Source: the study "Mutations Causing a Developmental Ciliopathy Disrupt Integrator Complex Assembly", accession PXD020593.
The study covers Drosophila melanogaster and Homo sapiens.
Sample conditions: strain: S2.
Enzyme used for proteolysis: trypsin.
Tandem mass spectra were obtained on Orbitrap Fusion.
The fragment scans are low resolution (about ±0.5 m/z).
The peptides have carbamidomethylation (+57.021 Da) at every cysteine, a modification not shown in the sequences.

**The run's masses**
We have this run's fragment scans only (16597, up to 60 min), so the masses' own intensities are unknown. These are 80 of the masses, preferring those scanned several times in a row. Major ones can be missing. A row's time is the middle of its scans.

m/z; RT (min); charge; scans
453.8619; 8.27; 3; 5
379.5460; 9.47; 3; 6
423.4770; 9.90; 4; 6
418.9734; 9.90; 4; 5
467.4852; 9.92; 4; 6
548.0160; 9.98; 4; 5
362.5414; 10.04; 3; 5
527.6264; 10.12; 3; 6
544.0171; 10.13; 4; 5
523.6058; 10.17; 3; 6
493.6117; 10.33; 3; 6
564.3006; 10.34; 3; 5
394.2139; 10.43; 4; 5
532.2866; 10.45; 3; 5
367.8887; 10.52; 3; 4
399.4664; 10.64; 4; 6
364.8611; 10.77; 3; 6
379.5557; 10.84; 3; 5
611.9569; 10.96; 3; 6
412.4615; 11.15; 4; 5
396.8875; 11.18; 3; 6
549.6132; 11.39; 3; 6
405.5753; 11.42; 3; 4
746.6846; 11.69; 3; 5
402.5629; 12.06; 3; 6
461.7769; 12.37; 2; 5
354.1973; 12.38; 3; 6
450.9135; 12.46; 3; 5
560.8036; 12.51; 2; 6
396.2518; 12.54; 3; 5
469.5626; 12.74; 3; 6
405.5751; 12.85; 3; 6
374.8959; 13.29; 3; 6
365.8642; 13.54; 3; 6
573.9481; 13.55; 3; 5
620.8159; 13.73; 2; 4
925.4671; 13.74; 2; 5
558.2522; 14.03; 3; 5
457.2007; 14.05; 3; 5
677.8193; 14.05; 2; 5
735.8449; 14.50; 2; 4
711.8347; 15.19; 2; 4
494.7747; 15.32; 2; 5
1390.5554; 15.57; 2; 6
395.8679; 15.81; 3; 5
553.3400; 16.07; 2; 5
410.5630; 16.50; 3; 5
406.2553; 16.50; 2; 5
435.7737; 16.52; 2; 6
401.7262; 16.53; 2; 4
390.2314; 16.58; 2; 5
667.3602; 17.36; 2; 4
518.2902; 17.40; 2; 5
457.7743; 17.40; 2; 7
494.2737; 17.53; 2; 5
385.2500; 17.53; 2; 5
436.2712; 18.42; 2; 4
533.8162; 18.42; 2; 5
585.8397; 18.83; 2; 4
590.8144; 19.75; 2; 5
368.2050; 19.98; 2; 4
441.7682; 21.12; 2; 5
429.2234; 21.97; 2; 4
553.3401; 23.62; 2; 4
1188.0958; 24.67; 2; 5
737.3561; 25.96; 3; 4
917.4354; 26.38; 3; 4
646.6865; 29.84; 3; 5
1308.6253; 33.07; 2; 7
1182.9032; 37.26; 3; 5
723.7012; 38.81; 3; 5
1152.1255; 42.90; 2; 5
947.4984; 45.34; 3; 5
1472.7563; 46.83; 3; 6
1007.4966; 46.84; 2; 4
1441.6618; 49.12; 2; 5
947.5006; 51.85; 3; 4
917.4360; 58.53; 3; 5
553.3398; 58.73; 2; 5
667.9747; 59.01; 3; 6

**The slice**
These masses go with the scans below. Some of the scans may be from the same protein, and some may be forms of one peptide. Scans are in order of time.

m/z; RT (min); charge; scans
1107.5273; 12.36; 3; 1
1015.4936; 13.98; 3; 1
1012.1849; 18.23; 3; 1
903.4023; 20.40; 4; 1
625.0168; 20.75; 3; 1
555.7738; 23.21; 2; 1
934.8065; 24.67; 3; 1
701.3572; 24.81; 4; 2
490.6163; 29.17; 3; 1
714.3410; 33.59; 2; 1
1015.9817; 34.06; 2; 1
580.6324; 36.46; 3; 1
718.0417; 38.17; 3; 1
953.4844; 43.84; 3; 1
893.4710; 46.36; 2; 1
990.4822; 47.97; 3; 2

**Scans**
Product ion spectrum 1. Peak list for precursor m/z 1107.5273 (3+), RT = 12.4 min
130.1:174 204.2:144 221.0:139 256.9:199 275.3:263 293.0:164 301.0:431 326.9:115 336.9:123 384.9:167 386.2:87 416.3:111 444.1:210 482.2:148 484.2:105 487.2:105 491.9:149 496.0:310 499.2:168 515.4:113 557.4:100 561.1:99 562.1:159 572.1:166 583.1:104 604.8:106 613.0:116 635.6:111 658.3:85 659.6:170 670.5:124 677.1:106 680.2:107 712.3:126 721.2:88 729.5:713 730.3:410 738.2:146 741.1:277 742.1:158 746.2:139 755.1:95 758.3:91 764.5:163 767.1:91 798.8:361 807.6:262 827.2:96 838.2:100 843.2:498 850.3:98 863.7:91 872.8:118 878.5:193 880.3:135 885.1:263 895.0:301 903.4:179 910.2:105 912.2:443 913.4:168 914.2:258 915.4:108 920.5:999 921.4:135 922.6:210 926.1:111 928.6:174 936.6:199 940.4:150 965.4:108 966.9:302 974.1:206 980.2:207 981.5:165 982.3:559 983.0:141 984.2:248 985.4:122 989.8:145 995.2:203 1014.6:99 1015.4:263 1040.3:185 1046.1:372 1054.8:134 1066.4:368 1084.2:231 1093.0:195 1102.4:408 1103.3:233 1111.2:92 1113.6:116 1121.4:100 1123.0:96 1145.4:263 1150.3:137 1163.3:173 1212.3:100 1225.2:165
What each peak is: 301.0 = b3; 561.1 = y5; 712.3 = y7-NH3; 729.5 = y7; 730.3 = y7 isotope; 843.2 = y8; 914.2 = y9; 915.4 = y9 isotope; 920.5 = y17²⁺; 980.2 = b10; 982.3 = b19²⁺; 1015.4 = y10; 1046.1 = b20²⁺; 1102.4 = y11; 1103.3 = y11 isotope; 1121.4 = b12-NH3
Candidates, best first: {"SGRPPPGEMATGSQQPQQQQQSTANPAASQQK": "90%"}

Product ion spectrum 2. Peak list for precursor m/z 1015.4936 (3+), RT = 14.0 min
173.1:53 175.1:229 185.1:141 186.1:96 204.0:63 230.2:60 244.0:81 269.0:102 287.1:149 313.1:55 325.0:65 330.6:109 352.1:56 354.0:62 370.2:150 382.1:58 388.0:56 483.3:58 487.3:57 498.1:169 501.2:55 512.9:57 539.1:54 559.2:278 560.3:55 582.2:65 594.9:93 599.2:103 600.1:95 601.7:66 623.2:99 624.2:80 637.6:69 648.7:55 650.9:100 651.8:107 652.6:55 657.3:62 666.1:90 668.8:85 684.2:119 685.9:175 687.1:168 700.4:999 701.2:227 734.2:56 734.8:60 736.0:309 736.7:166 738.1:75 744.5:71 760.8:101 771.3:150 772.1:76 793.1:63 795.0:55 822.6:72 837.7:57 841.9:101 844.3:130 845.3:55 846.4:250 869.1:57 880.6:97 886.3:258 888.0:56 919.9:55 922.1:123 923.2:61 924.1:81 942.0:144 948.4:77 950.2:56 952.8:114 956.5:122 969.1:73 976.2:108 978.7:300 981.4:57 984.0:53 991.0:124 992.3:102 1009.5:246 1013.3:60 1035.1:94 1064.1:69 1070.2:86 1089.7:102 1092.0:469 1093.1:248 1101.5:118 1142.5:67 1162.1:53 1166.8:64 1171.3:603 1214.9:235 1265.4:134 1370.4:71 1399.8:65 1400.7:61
What each peak is: 175.1 = y1; 269.0 = b3-H2O; 287.1 = b3; 370.2 = b4-H2O; 487.3 = y10²⁺; 559.2 = y5; 560.3 = y5 isotope; 594.9 = y13²⁺; 599.2 = b6-H2O; 651.8 = y15²⁺; 700.4 = y16²⁺; 736.0 = y17²⁺; 771.3 = y18²⁺ or y7-NH3; 844.3 = b9-H2O; 886.3 = y21²⁺; 950.2 = y23²⁺; 956.5 = y10-NH3; 978.7 = y24²⁺; 1009.5 = p-H2O³⁺; 1035.1 = y25²⁺; 1089.7 = b12; 1092.0 = y27²⁺; 1142.5 = y28²⁺; 1171.3 = y29²⁺; 1214.9 = y30²⁺; 1265.4 = y31²⁺; 1399.8 = y16; 1400.7 = y16 isotope
Candidates, best first: {"ANTTQTSGTGGLGGAGATAAPGGGASGAGTKPTADR": "99%"}

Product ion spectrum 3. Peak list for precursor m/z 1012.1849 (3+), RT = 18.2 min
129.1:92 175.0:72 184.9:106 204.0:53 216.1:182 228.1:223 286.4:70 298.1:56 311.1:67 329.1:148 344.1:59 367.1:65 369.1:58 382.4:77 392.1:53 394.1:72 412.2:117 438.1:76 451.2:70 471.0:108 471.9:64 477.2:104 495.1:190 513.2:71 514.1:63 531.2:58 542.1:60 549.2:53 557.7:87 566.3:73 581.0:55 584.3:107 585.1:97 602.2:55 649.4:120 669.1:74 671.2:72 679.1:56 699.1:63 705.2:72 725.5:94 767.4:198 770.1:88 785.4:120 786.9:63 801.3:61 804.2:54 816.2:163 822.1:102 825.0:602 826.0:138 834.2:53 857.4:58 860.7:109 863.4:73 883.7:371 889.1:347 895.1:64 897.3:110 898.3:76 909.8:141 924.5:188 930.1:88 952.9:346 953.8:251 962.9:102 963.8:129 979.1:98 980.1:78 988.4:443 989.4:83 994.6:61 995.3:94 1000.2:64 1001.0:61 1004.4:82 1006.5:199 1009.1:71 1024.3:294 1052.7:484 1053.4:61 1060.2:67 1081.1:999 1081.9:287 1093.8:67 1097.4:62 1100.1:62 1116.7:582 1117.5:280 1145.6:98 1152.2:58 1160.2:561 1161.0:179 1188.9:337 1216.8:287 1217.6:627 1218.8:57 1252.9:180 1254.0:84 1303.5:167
What each peak is: 175.0 = y1; 228.1 = b2; 311.1 = b3-H2O; 329.1 = b3; 412.2 = b4-H2O; 513.2 = b5-H2O; 531.2 = b5; 584.3 = b6-H2O; 602.2 = b6; 649.4 = b17-H2O²⁺; 785.4 = b9-H2O; 825.0 = y17²⁺; 857.4 = b10-NH3; 860.7 = y18²⁺; 889.1 = y19²⁺; 924.5 = y20²⁺; 952.9 = y21²⁺; 988.4 = b12 or y22²⁺; 1006.5 = p-H2O³⁺; 1024.3 = y23²⁺; 1052.7 = y24²⁺; 1081.1 = y25²⁺; 1116.7 = y26²⁺; 1160.2 = y27²⁺; 1188.9 = y28²⁺; 1217.6 = y29²⁺; 1252.9 = y30²⁺; 1303.5 = y31²⁺
Candidates, best first: {"LNTTTAGGSAGGAAGAGAPGSGRPLNPAANAASIR": "99%"}

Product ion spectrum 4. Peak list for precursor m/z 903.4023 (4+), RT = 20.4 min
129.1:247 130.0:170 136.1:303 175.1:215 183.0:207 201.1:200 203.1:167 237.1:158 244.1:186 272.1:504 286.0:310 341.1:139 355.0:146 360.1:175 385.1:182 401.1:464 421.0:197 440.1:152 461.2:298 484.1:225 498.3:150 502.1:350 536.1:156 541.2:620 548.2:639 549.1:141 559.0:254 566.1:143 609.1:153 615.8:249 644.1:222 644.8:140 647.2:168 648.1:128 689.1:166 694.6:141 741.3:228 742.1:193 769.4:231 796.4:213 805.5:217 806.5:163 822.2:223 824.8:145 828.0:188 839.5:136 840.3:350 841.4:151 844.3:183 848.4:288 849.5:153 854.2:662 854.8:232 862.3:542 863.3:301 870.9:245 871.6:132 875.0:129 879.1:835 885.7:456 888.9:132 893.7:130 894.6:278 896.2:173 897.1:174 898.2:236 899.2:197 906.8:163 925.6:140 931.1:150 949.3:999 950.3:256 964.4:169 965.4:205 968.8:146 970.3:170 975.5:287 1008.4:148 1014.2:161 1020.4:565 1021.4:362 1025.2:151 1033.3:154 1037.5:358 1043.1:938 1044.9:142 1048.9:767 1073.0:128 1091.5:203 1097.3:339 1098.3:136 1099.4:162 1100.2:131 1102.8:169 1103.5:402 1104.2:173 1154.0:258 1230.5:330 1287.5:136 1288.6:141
What each peak is: no ion series assigned
Candidates, best first: unassigned

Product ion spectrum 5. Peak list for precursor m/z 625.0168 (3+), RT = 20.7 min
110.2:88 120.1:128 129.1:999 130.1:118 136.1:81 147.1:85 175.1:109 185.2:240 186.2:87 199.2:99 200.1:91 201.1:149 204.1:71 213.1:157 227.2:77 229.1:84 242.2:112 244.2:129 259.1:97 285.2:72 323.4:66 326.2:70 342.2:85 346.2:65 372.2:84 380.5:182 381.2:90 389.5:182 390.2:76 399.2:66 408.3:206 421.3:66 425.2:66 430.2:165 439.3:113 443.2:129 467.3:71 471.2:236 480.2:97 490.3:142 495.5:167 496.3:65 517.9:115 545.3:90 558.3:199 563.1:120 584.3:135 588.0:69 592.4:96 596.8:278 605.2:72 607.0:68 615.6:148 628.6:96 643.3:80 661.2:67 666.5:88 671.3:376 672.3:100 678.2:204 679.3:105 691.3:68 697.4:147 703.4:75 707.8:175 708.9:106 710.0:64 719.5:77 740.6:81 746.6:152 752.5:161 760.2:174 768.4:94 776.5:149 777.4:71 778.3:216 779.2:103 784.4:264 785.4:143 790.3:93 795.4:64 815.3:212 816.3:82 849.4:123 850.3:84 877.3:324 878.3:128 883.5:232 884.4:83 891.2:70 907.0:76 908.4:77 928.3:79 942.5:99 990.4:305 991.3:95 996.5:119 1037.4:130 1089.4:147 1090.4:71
What each peak is: 129.1 = a1 or y1-H2O; 136.1 = immonium Y; 147.1 = y1; 227.2 = y2-NH3; 244.2 = y2; 346.2 = b5²⁺; 372.2 = y3; 425.2 = y4-H2O; 439.3 = b7²⁺; 443.2 = y4; 480.2 = b3; 545.3 = b9²⁺; 558.3 = y5; 671.3 = y6; 672.3 = y6 isotope; 691.3 = b5; 697.4 = y13²⁺; 760.2 = b6-H2O; 778.3 = b6; 779.2 = b6 isotope; 784.4 = y7; 785.4 = y7 isotope; 877.3 = b7; 878.3 = b7 isotope; 883.5 = y8; 884.4 = y8 isotope; 990.4 = b8; 991.3 = b8 isotope; 996.5 = y9; 1089.4 = b9; 1090.4 = b9 isotope
Candidates, best first: {"RYCPNSVLVIIDAKPK": "99%"}

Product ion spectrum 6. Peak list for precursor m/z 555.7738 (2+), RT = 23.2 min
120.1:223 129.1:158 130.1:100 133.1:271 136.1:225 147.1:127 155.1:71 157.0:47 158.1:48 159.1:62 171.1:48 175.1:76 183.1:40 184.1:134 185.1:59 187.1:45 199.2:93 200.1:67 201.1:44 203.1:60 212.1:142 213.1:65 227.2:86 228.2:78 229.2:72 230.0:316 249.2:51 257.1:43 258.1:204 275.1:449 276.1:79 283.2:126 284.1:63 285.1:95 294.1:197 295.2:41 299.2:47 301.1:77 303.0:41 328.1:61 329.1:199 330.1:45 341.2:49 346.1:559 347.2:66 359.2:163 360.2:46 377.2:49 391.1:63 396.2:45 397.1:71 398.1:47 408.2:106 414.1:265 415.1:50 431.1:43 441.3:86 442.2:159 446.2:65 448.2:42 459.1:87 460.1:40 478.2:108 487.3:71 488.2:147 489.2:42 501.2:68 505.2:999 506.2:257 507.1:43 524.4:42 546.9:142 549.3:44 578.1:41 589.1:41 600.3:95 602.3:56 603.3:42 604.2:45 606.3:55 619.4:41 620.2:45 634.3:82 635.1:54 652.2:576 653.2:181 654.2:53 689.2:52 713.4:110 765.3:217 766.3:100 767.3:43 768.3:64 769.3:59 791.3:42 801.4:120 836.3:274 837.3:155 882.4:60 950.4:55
What each peak is: 120.1 = immonium F; 129.1 = y1-H2O; 133.1 = a1; 147.1 = y1; 257.1 = b2-H2O; 258.1 = b2-NH3; 275.1 = b2; 294.1 = y2; 328.1 = b3-H2O; 329.1 = b3-NH3; 346.1 = b3; 391.1 = y3-NH3; 408.2 = y3; 441.3 = b4-H2O; 442.2 = b4-NH3; 459.1 = b4; 488.2 = y4-NH3; 489.2 = y4-NH3 isotope; 505.2 = y4; 506.2 = y4 isotope; 546.9 = p-H2O²⁺; 606.3 = b5; 652.2 = y5; 653.2 = y5 isotope; 765.3 = y6; 766.3 = y6 isotope; 836.3 = y7; 837.3 = y7 isotope; 950.4 = y8
Candidates, best first: {"CNALFPNFK": "99%"}

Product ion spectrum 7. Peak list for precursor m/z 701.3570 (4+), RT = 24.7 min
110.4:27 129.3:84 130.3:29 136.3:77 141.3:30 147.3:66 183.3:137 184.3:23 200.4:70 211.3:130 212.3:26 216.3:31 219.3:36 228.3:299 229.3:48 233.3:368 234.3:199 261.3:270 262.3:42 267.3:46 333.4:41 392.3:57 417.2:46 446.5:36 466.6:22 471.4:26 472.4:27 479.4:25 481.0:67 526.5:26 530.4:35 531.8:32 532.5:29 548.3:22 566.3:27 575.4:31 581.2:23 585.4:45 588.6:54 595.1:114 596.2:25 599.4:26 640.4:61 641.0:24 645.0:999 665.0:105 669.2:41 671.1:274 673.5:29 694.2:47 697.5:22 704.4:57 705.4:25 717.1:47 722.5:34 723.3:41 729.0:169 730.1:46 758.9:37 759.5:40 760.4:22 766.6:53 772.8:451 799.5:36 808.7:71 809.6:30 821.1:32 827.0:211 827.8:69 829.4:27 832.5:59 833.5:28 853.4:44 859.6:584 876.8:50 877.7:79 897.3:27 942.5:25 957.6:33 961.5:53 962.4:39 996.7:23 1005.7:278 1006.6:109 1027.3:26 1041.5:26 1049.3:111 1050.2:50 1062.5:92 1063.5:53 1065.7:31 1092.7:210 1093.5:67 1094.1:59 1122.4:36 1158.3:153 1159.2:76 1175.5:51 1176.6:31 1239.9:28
What each peak is: 129.3 = y1-H2O; 136.3 = immonium Y; 147.3 = y1; 211.3 = b2-NH3; 228.3 = b2; 333.4 = y3; 446.5 = y4; 575.4 = y5; 645.0 = y11²⁺; 665.0 = y17-H2O³⁺; 671.1 = y17³⁺; 704.4 = y6; 705.4 = y6 isotope; 729.0 = y19³⁺; 772.8 = y20³⁺; 808.7 = y14²⁺; 827.0 = y21³⁺; 832.5 = y7; 833.5 = y7 isotope; 859.6 = y22³⁺; 1005.7 = y17²⁺; 1049.3 = y18²⁺; 1062.5 = y9; 1063.5 = y9 isotope; 1092.7 = y19²⁺; 1158.3 = y20²⁺; 1239.9 = y21²⁺
Candidates, best first: {"INPYMSSPCHVEVILTEKEELVSK": "99%"}

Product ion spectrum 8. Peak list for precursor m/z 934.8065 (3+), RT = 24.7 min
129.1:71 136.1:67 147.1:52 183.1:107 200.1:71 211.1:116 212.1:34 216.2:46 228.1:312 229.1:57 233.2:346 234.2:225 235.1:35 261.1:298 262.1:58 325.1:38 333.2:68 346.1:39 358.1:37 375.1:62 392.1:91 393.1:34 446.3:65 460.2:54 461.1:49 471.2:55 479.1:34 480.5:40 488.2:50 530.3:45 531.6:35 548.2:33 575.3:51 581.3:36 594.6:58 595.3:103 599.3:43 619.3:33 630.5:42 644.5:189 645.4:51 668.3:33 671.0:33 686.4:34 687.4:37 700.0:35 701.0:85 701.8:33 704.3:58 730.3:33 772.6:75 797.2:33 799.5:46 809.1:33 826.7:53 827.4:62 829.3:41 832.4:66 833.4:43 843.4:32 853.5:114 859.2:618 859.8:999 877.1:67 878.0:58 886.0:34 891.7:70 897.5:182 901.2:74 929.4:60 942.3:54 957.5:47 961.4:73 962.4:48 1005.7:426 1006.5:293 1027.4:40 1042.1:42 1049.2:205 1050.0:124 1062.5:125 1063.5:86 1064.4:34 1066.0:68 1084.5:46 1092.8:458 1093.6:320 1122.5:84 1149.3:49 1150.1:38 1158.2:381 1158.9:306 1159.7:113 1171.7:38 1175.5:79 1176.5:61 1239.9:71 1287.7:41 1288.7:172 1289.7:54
Same neutral mass as scan 7, in a different charge state and at about the same time. The peaks in common include that scan's y6, y7, y9, y17²⁺, y18²⁺, y19²⁺, y20²⁺ and y22³⁺.
What each peak is: 129.1 = y1-H2O; 136.1 = immonium Y; 147.1 = y1; 200.1 = a2; 211.1 = b2-NH3; 228.1 = b2; 325.1 = b3; 333.2 = y3; 446.3 = y4; 471.2 = b4-NH3; 488.2 = b4; 575.3 = y5; 619.3 = b5; 687.4 = y6-NH3; 704.3 = y6; 832.4 = y7; 833.4 = y7 isotope; 859.2 = y22³⁺; 877.1 = y15²⁺; 897.5 = y23³⁺; 961.4 = y8; 962.4 = y8 isotope; 1005.7 = y17²⁺; 1049.2 = y18²⁺; 1062.5 = y9; 1063.5 = y9 isotope; 1092.8 = y19²⁺; 1158.2 = y20²⁺; 1175.5 = y10; 1176.5 = y10 isotope; 1288.7 = y11; 1289.7 = y11 isotope
Candidates, best first: {"INPYMSSPCHVEVILTEKEELVSK": "99%"}

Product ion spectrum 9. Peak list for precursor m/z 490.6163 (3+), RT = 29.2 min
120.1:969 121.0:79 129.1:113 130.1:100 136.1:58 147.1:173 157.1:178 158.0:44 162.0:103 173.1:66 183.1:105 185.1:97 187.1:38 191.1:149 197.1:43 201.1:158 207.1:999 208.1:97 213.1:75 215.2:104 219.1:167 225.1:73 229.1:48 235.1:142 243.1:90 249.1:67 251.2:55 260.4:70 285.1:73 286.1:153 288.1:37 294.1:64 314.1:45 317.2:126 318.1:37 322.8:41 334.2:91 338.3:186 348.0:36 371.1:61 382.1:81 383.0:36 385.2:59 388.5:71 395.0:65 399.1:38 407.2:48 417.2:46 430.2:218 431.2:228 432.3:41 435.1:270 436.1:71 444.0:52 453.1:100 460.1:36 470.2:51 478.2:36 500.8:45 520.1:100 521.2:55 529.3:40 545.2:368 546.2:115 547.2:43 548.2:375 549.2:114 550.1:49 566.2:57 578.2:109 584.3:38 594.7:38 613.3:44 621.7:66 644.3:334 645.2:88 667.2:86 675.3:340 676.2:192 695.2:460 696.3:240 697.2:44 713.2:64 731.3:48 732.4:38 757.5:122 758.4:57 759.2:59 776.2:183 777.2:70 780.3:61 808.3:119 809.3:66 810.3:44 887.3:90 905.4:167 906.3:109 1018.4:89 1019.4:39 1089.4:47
What each peak is: 120.1 = immonium F; 129.1 = y1-H2O; 147.1 = y1; 201.1 = a2; 229.1 = b2; 288.1 = a3; 317.2 = y3; 322.8 = y6²⁺; 430.2 = y4; 435.1 = b4-H2O; 436.1 = b4-H2O isotope; 453.1 = b4; 545.2 = y5; 546.2 = y5 isotope; 548.2 = b5-H2O; 549.2 = b5-H2O isotope; 566.2 = b5; 578.2 = y10²⁺; 644.3 = y6; 645.2 = y6 isotope; 757.5 = y7; 758.4 = y7 isotope; 808.3 = b7-H2O; 809.3 = b7-H2O isotope
Candidates, best first: {"EVSHLFLVDLGIK": "99%"}

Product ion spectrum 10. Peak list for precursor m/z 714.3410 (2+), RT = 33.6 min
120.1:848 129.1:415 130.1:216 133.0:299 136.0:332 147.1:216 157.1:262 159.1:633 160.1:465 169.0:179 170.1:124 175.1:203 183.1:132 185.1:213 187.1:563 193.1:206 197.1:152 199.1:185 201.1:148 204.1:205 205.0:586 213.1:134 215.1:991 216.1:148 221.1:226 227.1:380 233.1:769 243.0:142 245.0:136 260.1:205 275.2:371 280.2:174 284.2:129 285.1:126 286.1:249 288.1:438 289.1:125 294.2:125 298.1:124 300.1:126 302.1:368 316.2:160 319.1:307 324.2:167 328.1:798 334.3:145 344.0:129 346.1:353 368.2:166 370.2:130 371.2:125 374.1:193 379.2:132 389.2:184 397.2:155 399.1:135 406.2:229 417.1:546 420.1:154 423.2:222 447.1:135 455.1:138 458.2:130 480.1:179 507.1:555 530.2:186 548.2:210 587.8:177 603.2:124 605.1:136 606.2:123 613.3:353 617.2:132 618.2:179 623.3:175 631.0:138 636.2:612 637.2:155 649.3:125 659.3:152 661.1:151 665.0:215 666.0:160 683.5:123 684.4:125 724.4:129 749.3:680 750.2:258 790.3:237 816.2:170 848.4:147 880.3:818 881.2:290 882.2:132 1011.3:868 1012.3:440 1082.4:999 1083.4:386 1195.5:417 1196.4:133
What each peak is: 129.1 = y1-H2O; 147.1 = y1; 204.1 = y2; 205.0 = a2; 215.1 = b2-H2O; 233.1 = b2; 275.2 = y3; 328.1 = b3-H2O; 346.1 = b3; 389.2 = a4 or y4-NH3; 399.1 = b4-H2O; 406.2 = y4; 417.1 = b4; 507.1 = y5; 530.2 = b5-H2O; 548.2 = b5; 618.2 = y6-H2O; 636.2 = y6; 637.2 = y6 isotope; 661.1 = b6-H2O; 749.3 = y7; 750.2 = y7 isotope; 880.3 = y8; 881.2 = y8 isotope; 1011.3 = y9; 1012.3 = y9 isotope; 1082.4 = y10; 1083.4 = y10 isotope; 1195.5 = y11; 1196.4 = y11 isotope
Candidates, best first: {"MTIAMMIETMAGK": "99%"}

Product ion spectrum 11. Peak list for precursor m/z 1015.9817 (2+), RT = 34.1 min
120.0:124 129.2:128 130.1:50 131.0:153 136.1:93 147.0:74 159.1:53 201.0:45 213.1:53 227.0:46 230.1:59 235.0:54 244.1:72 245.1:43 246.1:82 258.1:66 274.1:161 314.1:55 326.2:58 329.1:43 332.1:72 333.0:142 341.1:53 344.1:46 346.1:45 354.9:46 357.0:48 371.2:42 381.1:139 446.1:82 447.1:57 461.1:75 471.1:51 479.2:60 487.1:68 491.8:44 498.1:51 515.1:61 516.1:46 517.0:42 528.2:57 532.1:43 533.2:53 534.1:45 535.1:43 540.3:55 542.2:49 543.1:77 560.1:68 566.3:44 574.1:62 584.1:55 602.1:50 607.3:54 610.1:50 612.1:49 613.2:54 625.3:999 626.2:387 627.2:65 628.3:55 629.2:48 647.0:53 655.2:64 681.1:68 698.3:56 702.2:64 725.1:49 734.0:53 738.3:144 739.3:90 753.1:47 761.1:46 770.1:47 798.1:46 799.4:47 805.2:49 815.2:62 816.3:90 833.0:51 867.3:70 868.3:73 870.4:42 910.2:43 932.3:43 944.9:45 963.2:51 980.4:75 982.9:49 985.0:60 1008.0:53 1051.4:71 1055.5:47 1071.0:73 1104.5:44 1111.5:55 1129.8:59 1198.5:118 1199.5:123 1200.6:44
What each peak is: 120.0 = immonium F; 147.0 = y1; 246.1 = a2; 274.1 = b2; 381.1 = y3; 446.1 = b4; 528.2 = y4; 532.1 = a5; 542.2 = b5-H2O; 543.1 = b5-NH3; 560.1 = b5; 607.3 = y5-H2O; 625.3 = y5; 626.2 = y5 isotope; 738.3 = y6; 739.3 = y6 isotope; 815.2 = b8-H2O; 816.3 = b8-NH3; 867.3 = y7; 980.4 = y8; 1051.4 = b10; 1111.5 = y9; 1198.5 = y10
Candidates, best first: {"LCGDNSSVSMIEIPFSFK": "99%"}

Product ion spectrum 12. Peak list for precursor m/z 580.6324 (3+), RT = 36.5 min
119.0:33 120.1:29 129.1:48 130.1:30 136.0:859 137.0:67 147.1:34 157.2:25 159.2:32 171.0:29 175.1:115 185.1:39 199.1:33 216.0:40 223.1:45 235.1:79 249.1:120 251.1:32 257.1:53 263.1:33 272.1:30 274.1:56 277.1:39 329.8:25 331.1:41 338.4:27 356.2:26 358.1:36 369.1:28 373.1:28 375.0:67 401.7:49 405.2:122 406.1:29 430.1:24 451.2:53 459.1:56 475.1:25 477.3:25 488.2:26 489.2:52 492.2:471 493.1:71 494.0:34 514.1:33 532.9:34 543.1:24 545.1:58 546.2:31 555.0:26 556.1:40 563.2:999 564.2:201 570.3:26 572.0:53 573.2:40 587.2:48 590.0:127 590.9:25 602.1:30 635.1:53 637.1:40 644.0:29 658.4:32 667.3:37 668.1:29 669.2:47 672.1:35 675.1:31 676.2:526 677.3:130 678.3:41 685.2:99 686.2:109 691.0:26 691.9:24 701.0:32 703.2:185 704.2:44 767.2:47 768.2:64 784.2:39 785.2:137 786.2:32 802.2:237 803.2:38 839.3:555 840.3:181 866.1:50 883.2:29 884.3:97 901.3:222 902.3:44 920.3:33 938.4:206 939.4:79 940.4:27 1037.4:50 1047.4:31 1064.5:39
What each peak is: 136.0 = immonium Y; 175.1 = y1; 216.0 = b2; 274.1 = y2; 405.2 = y3; 406.1 = y3 isotope; 459.1 = b4; 475.1 = y4-NH3; 492.2 = y4; 493.1 = y4 isotope; 545.1 = y5-H2O; 563.2 = y5; 564.2 = y5 isotope; 590.0 = b5; 590.9 = b5 isotope; 676.2 = y6; 677.3 = y6 isotope; 685.2 = b6-H2O; 686.2 = b6-NH3; 703.2 = b6; 704.2 = b6 isotope; 785.2 = b7-NH3; 786.2 = b7-NH3 isotope; 802.2 = b7; 803.2 = b7 isotope; 839.3 = y7; 840.3 = y7 isotope; 884.3 = b8-NH3; 901.3 = b8; 902.3 = b8 isotope; 938.4 = y8; 939.4 = y8 isotope; 1037.4 = y9; 1064.5 = b9
Candidates, best first: {"TNDQMLVVYLASMVR": "99%"}

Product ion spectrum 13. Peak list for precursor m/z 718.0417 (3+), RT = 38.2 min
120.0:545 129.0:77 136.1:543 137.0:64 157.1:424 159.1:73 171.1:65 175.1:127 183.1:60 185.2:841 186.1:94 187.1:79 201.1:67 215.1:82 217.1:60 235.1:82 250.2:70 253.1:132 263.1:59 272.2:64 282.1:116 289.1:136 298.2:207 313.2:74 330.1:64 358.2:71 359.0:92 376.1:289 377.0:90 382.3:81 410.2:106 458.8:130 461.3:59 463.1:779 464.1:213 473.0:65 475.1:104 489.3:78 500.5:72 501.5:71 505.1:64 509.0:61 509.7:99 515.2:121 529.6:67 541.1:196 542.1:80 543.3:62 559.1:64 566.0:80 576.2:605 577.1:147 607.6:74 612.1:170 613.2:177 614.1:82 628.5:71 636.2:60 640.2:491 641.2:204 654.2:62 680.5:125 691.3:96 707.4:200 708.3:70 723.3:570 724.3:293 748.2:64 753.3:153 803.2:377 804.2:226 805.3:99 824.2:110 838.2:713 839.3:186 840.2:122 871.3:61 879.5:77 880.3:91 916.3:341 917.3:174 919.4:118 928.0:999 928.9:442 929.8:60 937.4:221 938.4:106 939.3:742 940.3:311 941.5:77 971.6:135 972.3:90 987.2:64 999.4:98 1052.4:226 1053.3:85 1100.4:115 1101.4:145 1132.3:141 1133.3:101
What each peak is: 120.0 = immonium F; 136.1 = immonium Y; 157.1 = a2; 175.1 = y1; 185.2 = b2; 289.1 = y2; 298.2 = b3; 358.2 = y3-H2O; 359.0 = y3-NH3; 376.1 = y3; 377.0 = y3 isotope; 463.1 = y4; 464.1 = y4 isotope; 559.1 = y5-NH3; 576.2 = y5; 577.1 = y5 isotope; 636.2 = b7; 707.4 = b8; 708.3 = b8 isotope; 723.3 = y6; 724.3 = y6 isotope; 838.2 = y7; 839.3 = y7 isotope; 879.5 = y16²⁺; 928.0 = y17²⁺; 937.4 = b10; 938.4 = b10 isotope; 939.3 = y8; 940.3 = y8 isotope; 1052.4 = y9; 1053.3 = y9 isotope; 1100.4 = b11
Candidates, best first: {"AIIPPSGAMVYITDFISSNR": "99%"}

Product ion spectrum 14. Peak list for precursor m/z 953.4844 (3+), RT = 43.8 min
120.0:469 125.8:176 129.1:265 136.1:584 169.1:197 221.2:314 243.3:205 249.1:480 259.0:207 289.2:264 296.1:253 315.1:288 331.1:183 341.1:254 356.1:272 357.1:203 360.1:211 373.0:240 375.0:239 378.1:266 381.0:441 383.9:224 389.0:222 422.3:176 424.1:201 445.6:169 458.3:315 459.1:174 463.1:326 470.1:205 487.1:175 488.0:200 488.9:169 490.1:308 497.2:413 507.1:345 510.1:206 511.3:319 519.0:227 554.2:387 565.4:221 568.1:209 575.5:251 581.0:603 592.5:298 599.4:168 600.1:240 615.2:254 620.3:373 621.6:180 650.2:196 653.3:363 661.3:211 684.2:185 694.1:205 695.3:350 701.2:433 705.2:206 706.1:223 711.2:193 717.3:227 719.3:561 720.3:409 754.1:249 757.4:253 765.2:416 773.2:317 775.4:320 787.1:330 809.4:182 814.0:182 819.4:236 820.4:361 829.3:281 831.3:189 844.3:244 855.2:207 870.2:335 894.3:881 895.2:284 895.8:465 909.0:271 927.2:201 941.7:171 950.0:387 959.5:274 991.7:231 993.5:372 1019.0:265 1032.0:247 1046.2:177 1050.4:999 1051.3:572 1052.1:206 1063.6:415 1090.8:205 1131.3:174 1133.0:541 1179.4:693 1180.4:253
What each peak is: 120.0 = immonium F; 129.1 = y1-H2O; 136.1 = immonium Y; 249.1 = b2; 360.1 = b3-H2O or b6²⁺; 378.1 = b3; 381.0 = y3; 497.2 = y9²⁺; 507.1 = b4; 510.1 = y4; 581.0 = y5; 620.3 = b5; 694.1 = y6; 701.2 = b6-H2O; 719.3 = b6; 765.2 = y7; 894.3 = y8; 895.2 = y8 isotope; 895.8 = b15-H2O²⁺; 993.5 = y9; 1050.4 = y10; 1051.3 = y10 isotope; 1179.4 = y11; 1180.4 = y11 isotope
Candidates, best first: {"TFEEIVLEQNSIYIEGVEALAESFK": "99%"}

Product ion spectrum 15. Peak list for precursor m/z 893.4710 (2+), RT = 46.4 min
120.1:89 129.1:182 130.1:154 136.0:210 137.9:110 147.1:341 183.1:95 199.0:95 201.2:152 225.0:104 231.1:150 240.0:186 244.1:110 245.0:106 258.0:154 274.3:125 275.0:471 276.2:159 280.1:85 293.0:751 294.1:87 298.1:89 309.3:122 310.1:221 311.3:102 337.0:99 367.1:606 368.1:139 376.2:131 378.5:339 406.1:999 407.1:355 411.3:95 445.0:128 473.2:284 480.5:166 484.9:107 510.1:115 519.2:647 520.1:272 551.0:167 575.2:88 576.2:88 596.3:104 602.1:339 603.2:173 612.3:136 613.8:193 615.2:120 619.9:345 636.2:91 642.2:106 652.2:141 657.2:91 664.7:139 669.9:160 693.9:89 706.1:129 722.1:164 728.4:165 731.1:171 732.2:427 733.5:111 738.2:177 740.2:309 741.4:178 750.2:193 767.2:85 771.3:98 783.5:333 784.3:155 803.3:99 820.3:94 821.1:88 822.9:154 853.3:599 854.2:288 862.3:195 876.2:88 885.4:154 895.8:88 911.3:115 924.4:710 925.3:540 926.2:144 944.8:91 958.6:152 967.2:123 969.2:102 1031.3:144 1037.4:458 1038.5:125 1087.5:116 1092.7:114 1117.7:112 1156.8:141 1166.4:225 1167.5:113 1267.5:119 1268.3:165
What each peak is: 136.0 = immonium Y; 147.1 = y1; 275.0 = b2-H2O; 293.0 = b2; 310.1 = y2; 367.1 = y3; 368.1 = y3 isotope; 406.1 = b3; 407.1 = b3 isotope; 519.2 = b4 or y9²⁺; 602.1 = b5-H2O; 603.2 = b5-H2O isotope; 740.2 = y6; 741.4 = y6 isotope; 853.3 = y7; 854.2 = y7 isotope; 862.3 = b7; 924.4 = y8; 925.3 = y8 isotope; 1037.4 = y9; 1038.5 = y9 isotope; 1166.4 = y10; 1167.5 = y10 isotope; 1267.5 = y11
Candidates, best first: {"(ac)-SYLLTEIALEMLGYK": "99%"}

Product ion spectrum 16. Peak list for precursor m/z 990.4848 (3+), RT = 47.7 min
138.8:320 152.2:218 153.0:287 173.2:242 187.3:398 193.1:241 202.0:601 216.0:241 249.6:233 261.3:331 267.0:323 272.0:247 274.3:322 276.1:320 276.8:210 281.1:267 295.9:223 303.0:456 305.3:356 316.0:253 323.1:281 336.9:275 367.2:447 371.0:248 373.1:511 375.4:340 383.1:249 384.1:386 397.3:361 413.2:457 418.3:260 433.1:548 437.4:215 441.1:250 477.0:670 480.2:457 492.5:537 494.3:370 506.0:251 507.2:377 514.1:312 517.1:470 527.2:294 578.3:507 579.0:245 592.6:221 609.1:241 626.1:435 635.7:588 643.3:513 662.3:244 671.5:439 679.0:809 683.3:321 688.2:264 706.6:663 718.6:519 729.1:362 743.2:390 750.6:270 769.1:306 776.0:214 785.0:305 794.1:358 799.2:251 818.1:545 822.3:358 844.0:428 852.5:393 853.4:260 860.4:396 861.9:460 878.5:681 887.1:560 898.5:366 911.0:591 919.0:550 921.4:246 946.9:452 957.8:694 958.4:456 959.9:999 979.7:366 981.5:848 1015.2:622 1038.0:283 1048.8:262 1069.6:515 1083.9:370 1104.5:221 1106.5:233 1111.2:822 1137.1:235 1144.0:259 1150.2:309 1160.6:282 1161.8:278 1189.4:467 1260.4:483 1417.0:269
What each peak is: no ion series assigned
Candidates, best first: no reliable match

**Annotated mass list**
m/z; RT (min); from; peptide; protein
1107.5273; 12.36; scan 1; SGRPPPGEMATGSQQPQQQQQSTANPAASQQK; Kcmf1
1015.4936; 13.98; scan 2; ANTTQTSGTGGLGGAGATAAPGGGASGAGTKPTADR; Kcmf1
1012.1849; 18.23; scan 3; LNTTTAGGSAGGAAGAGAPGSGRPLNPAANAASIR; swm
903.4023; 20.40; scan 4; unlabelled; -
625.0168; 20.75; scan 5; RYCPNSVLVIIDAKPK; Rpn8
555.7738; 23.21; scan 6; CNALFPNFK; RPA1
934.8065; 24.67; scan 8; INPYMSSPCHVEVILTEKEELVSK; RpL17
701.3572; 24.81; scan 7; INPYMSSPCHVEVILTEKEELVSK; RpL17
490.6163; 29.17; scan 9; EVSHLFLVDLGIK; LD24381p1 (N0A2N3)
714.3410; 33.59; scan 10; MTIAMMIETMAGK; Polr1B
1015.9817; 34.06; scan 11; LCGDNSSVSMIEIPFSFK; Polr1B
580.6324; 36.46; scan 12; TNDQMLVVYLASMVR; Rpn8
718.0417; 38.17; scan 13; AIIPPSGAMVYITDFISSNR; LD24381p1 (N0A2N3)
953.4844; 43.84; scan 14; TFEEIVLEQNSIYIEGVEALAESFK; RanGAP
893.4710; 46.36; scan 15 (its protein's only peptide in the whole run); (ac)-SYLLTEIALEMLGYK; Uncharacterized protein, isoform C (X2J753) (rests on one peptide)
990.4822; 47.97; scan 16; unlabelled; -

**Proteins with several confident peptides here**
- Scans 1 and 2: 2 peptides of E3 ubiquitin-protein ligase Kcmf1 (Kcmf1, Q95RX5). These scans cover residues 506-541 and 547-578 of its 599 residues.
- Scans 5 and 12: 2 peptides of 26S proteasome non-ATPase regulatory subunit 7 (Rpn8, P26270). These scans cover residues 117-132 and 256-270 of its 338 residues.
- Scans 9 and 13: 2 peptides of LD24381p1 (CG9684-RA, N0A2N3). These scans cover residues 144-163 and 222-234 of its 655 residues.
- Scans 10 and 11: 2 peptides of DNA-directed RNA polymerase I subunit RPA2 (Polr1B, P20028). These scans cover residues 915-927 and 1092-1109 of its 1129 residues.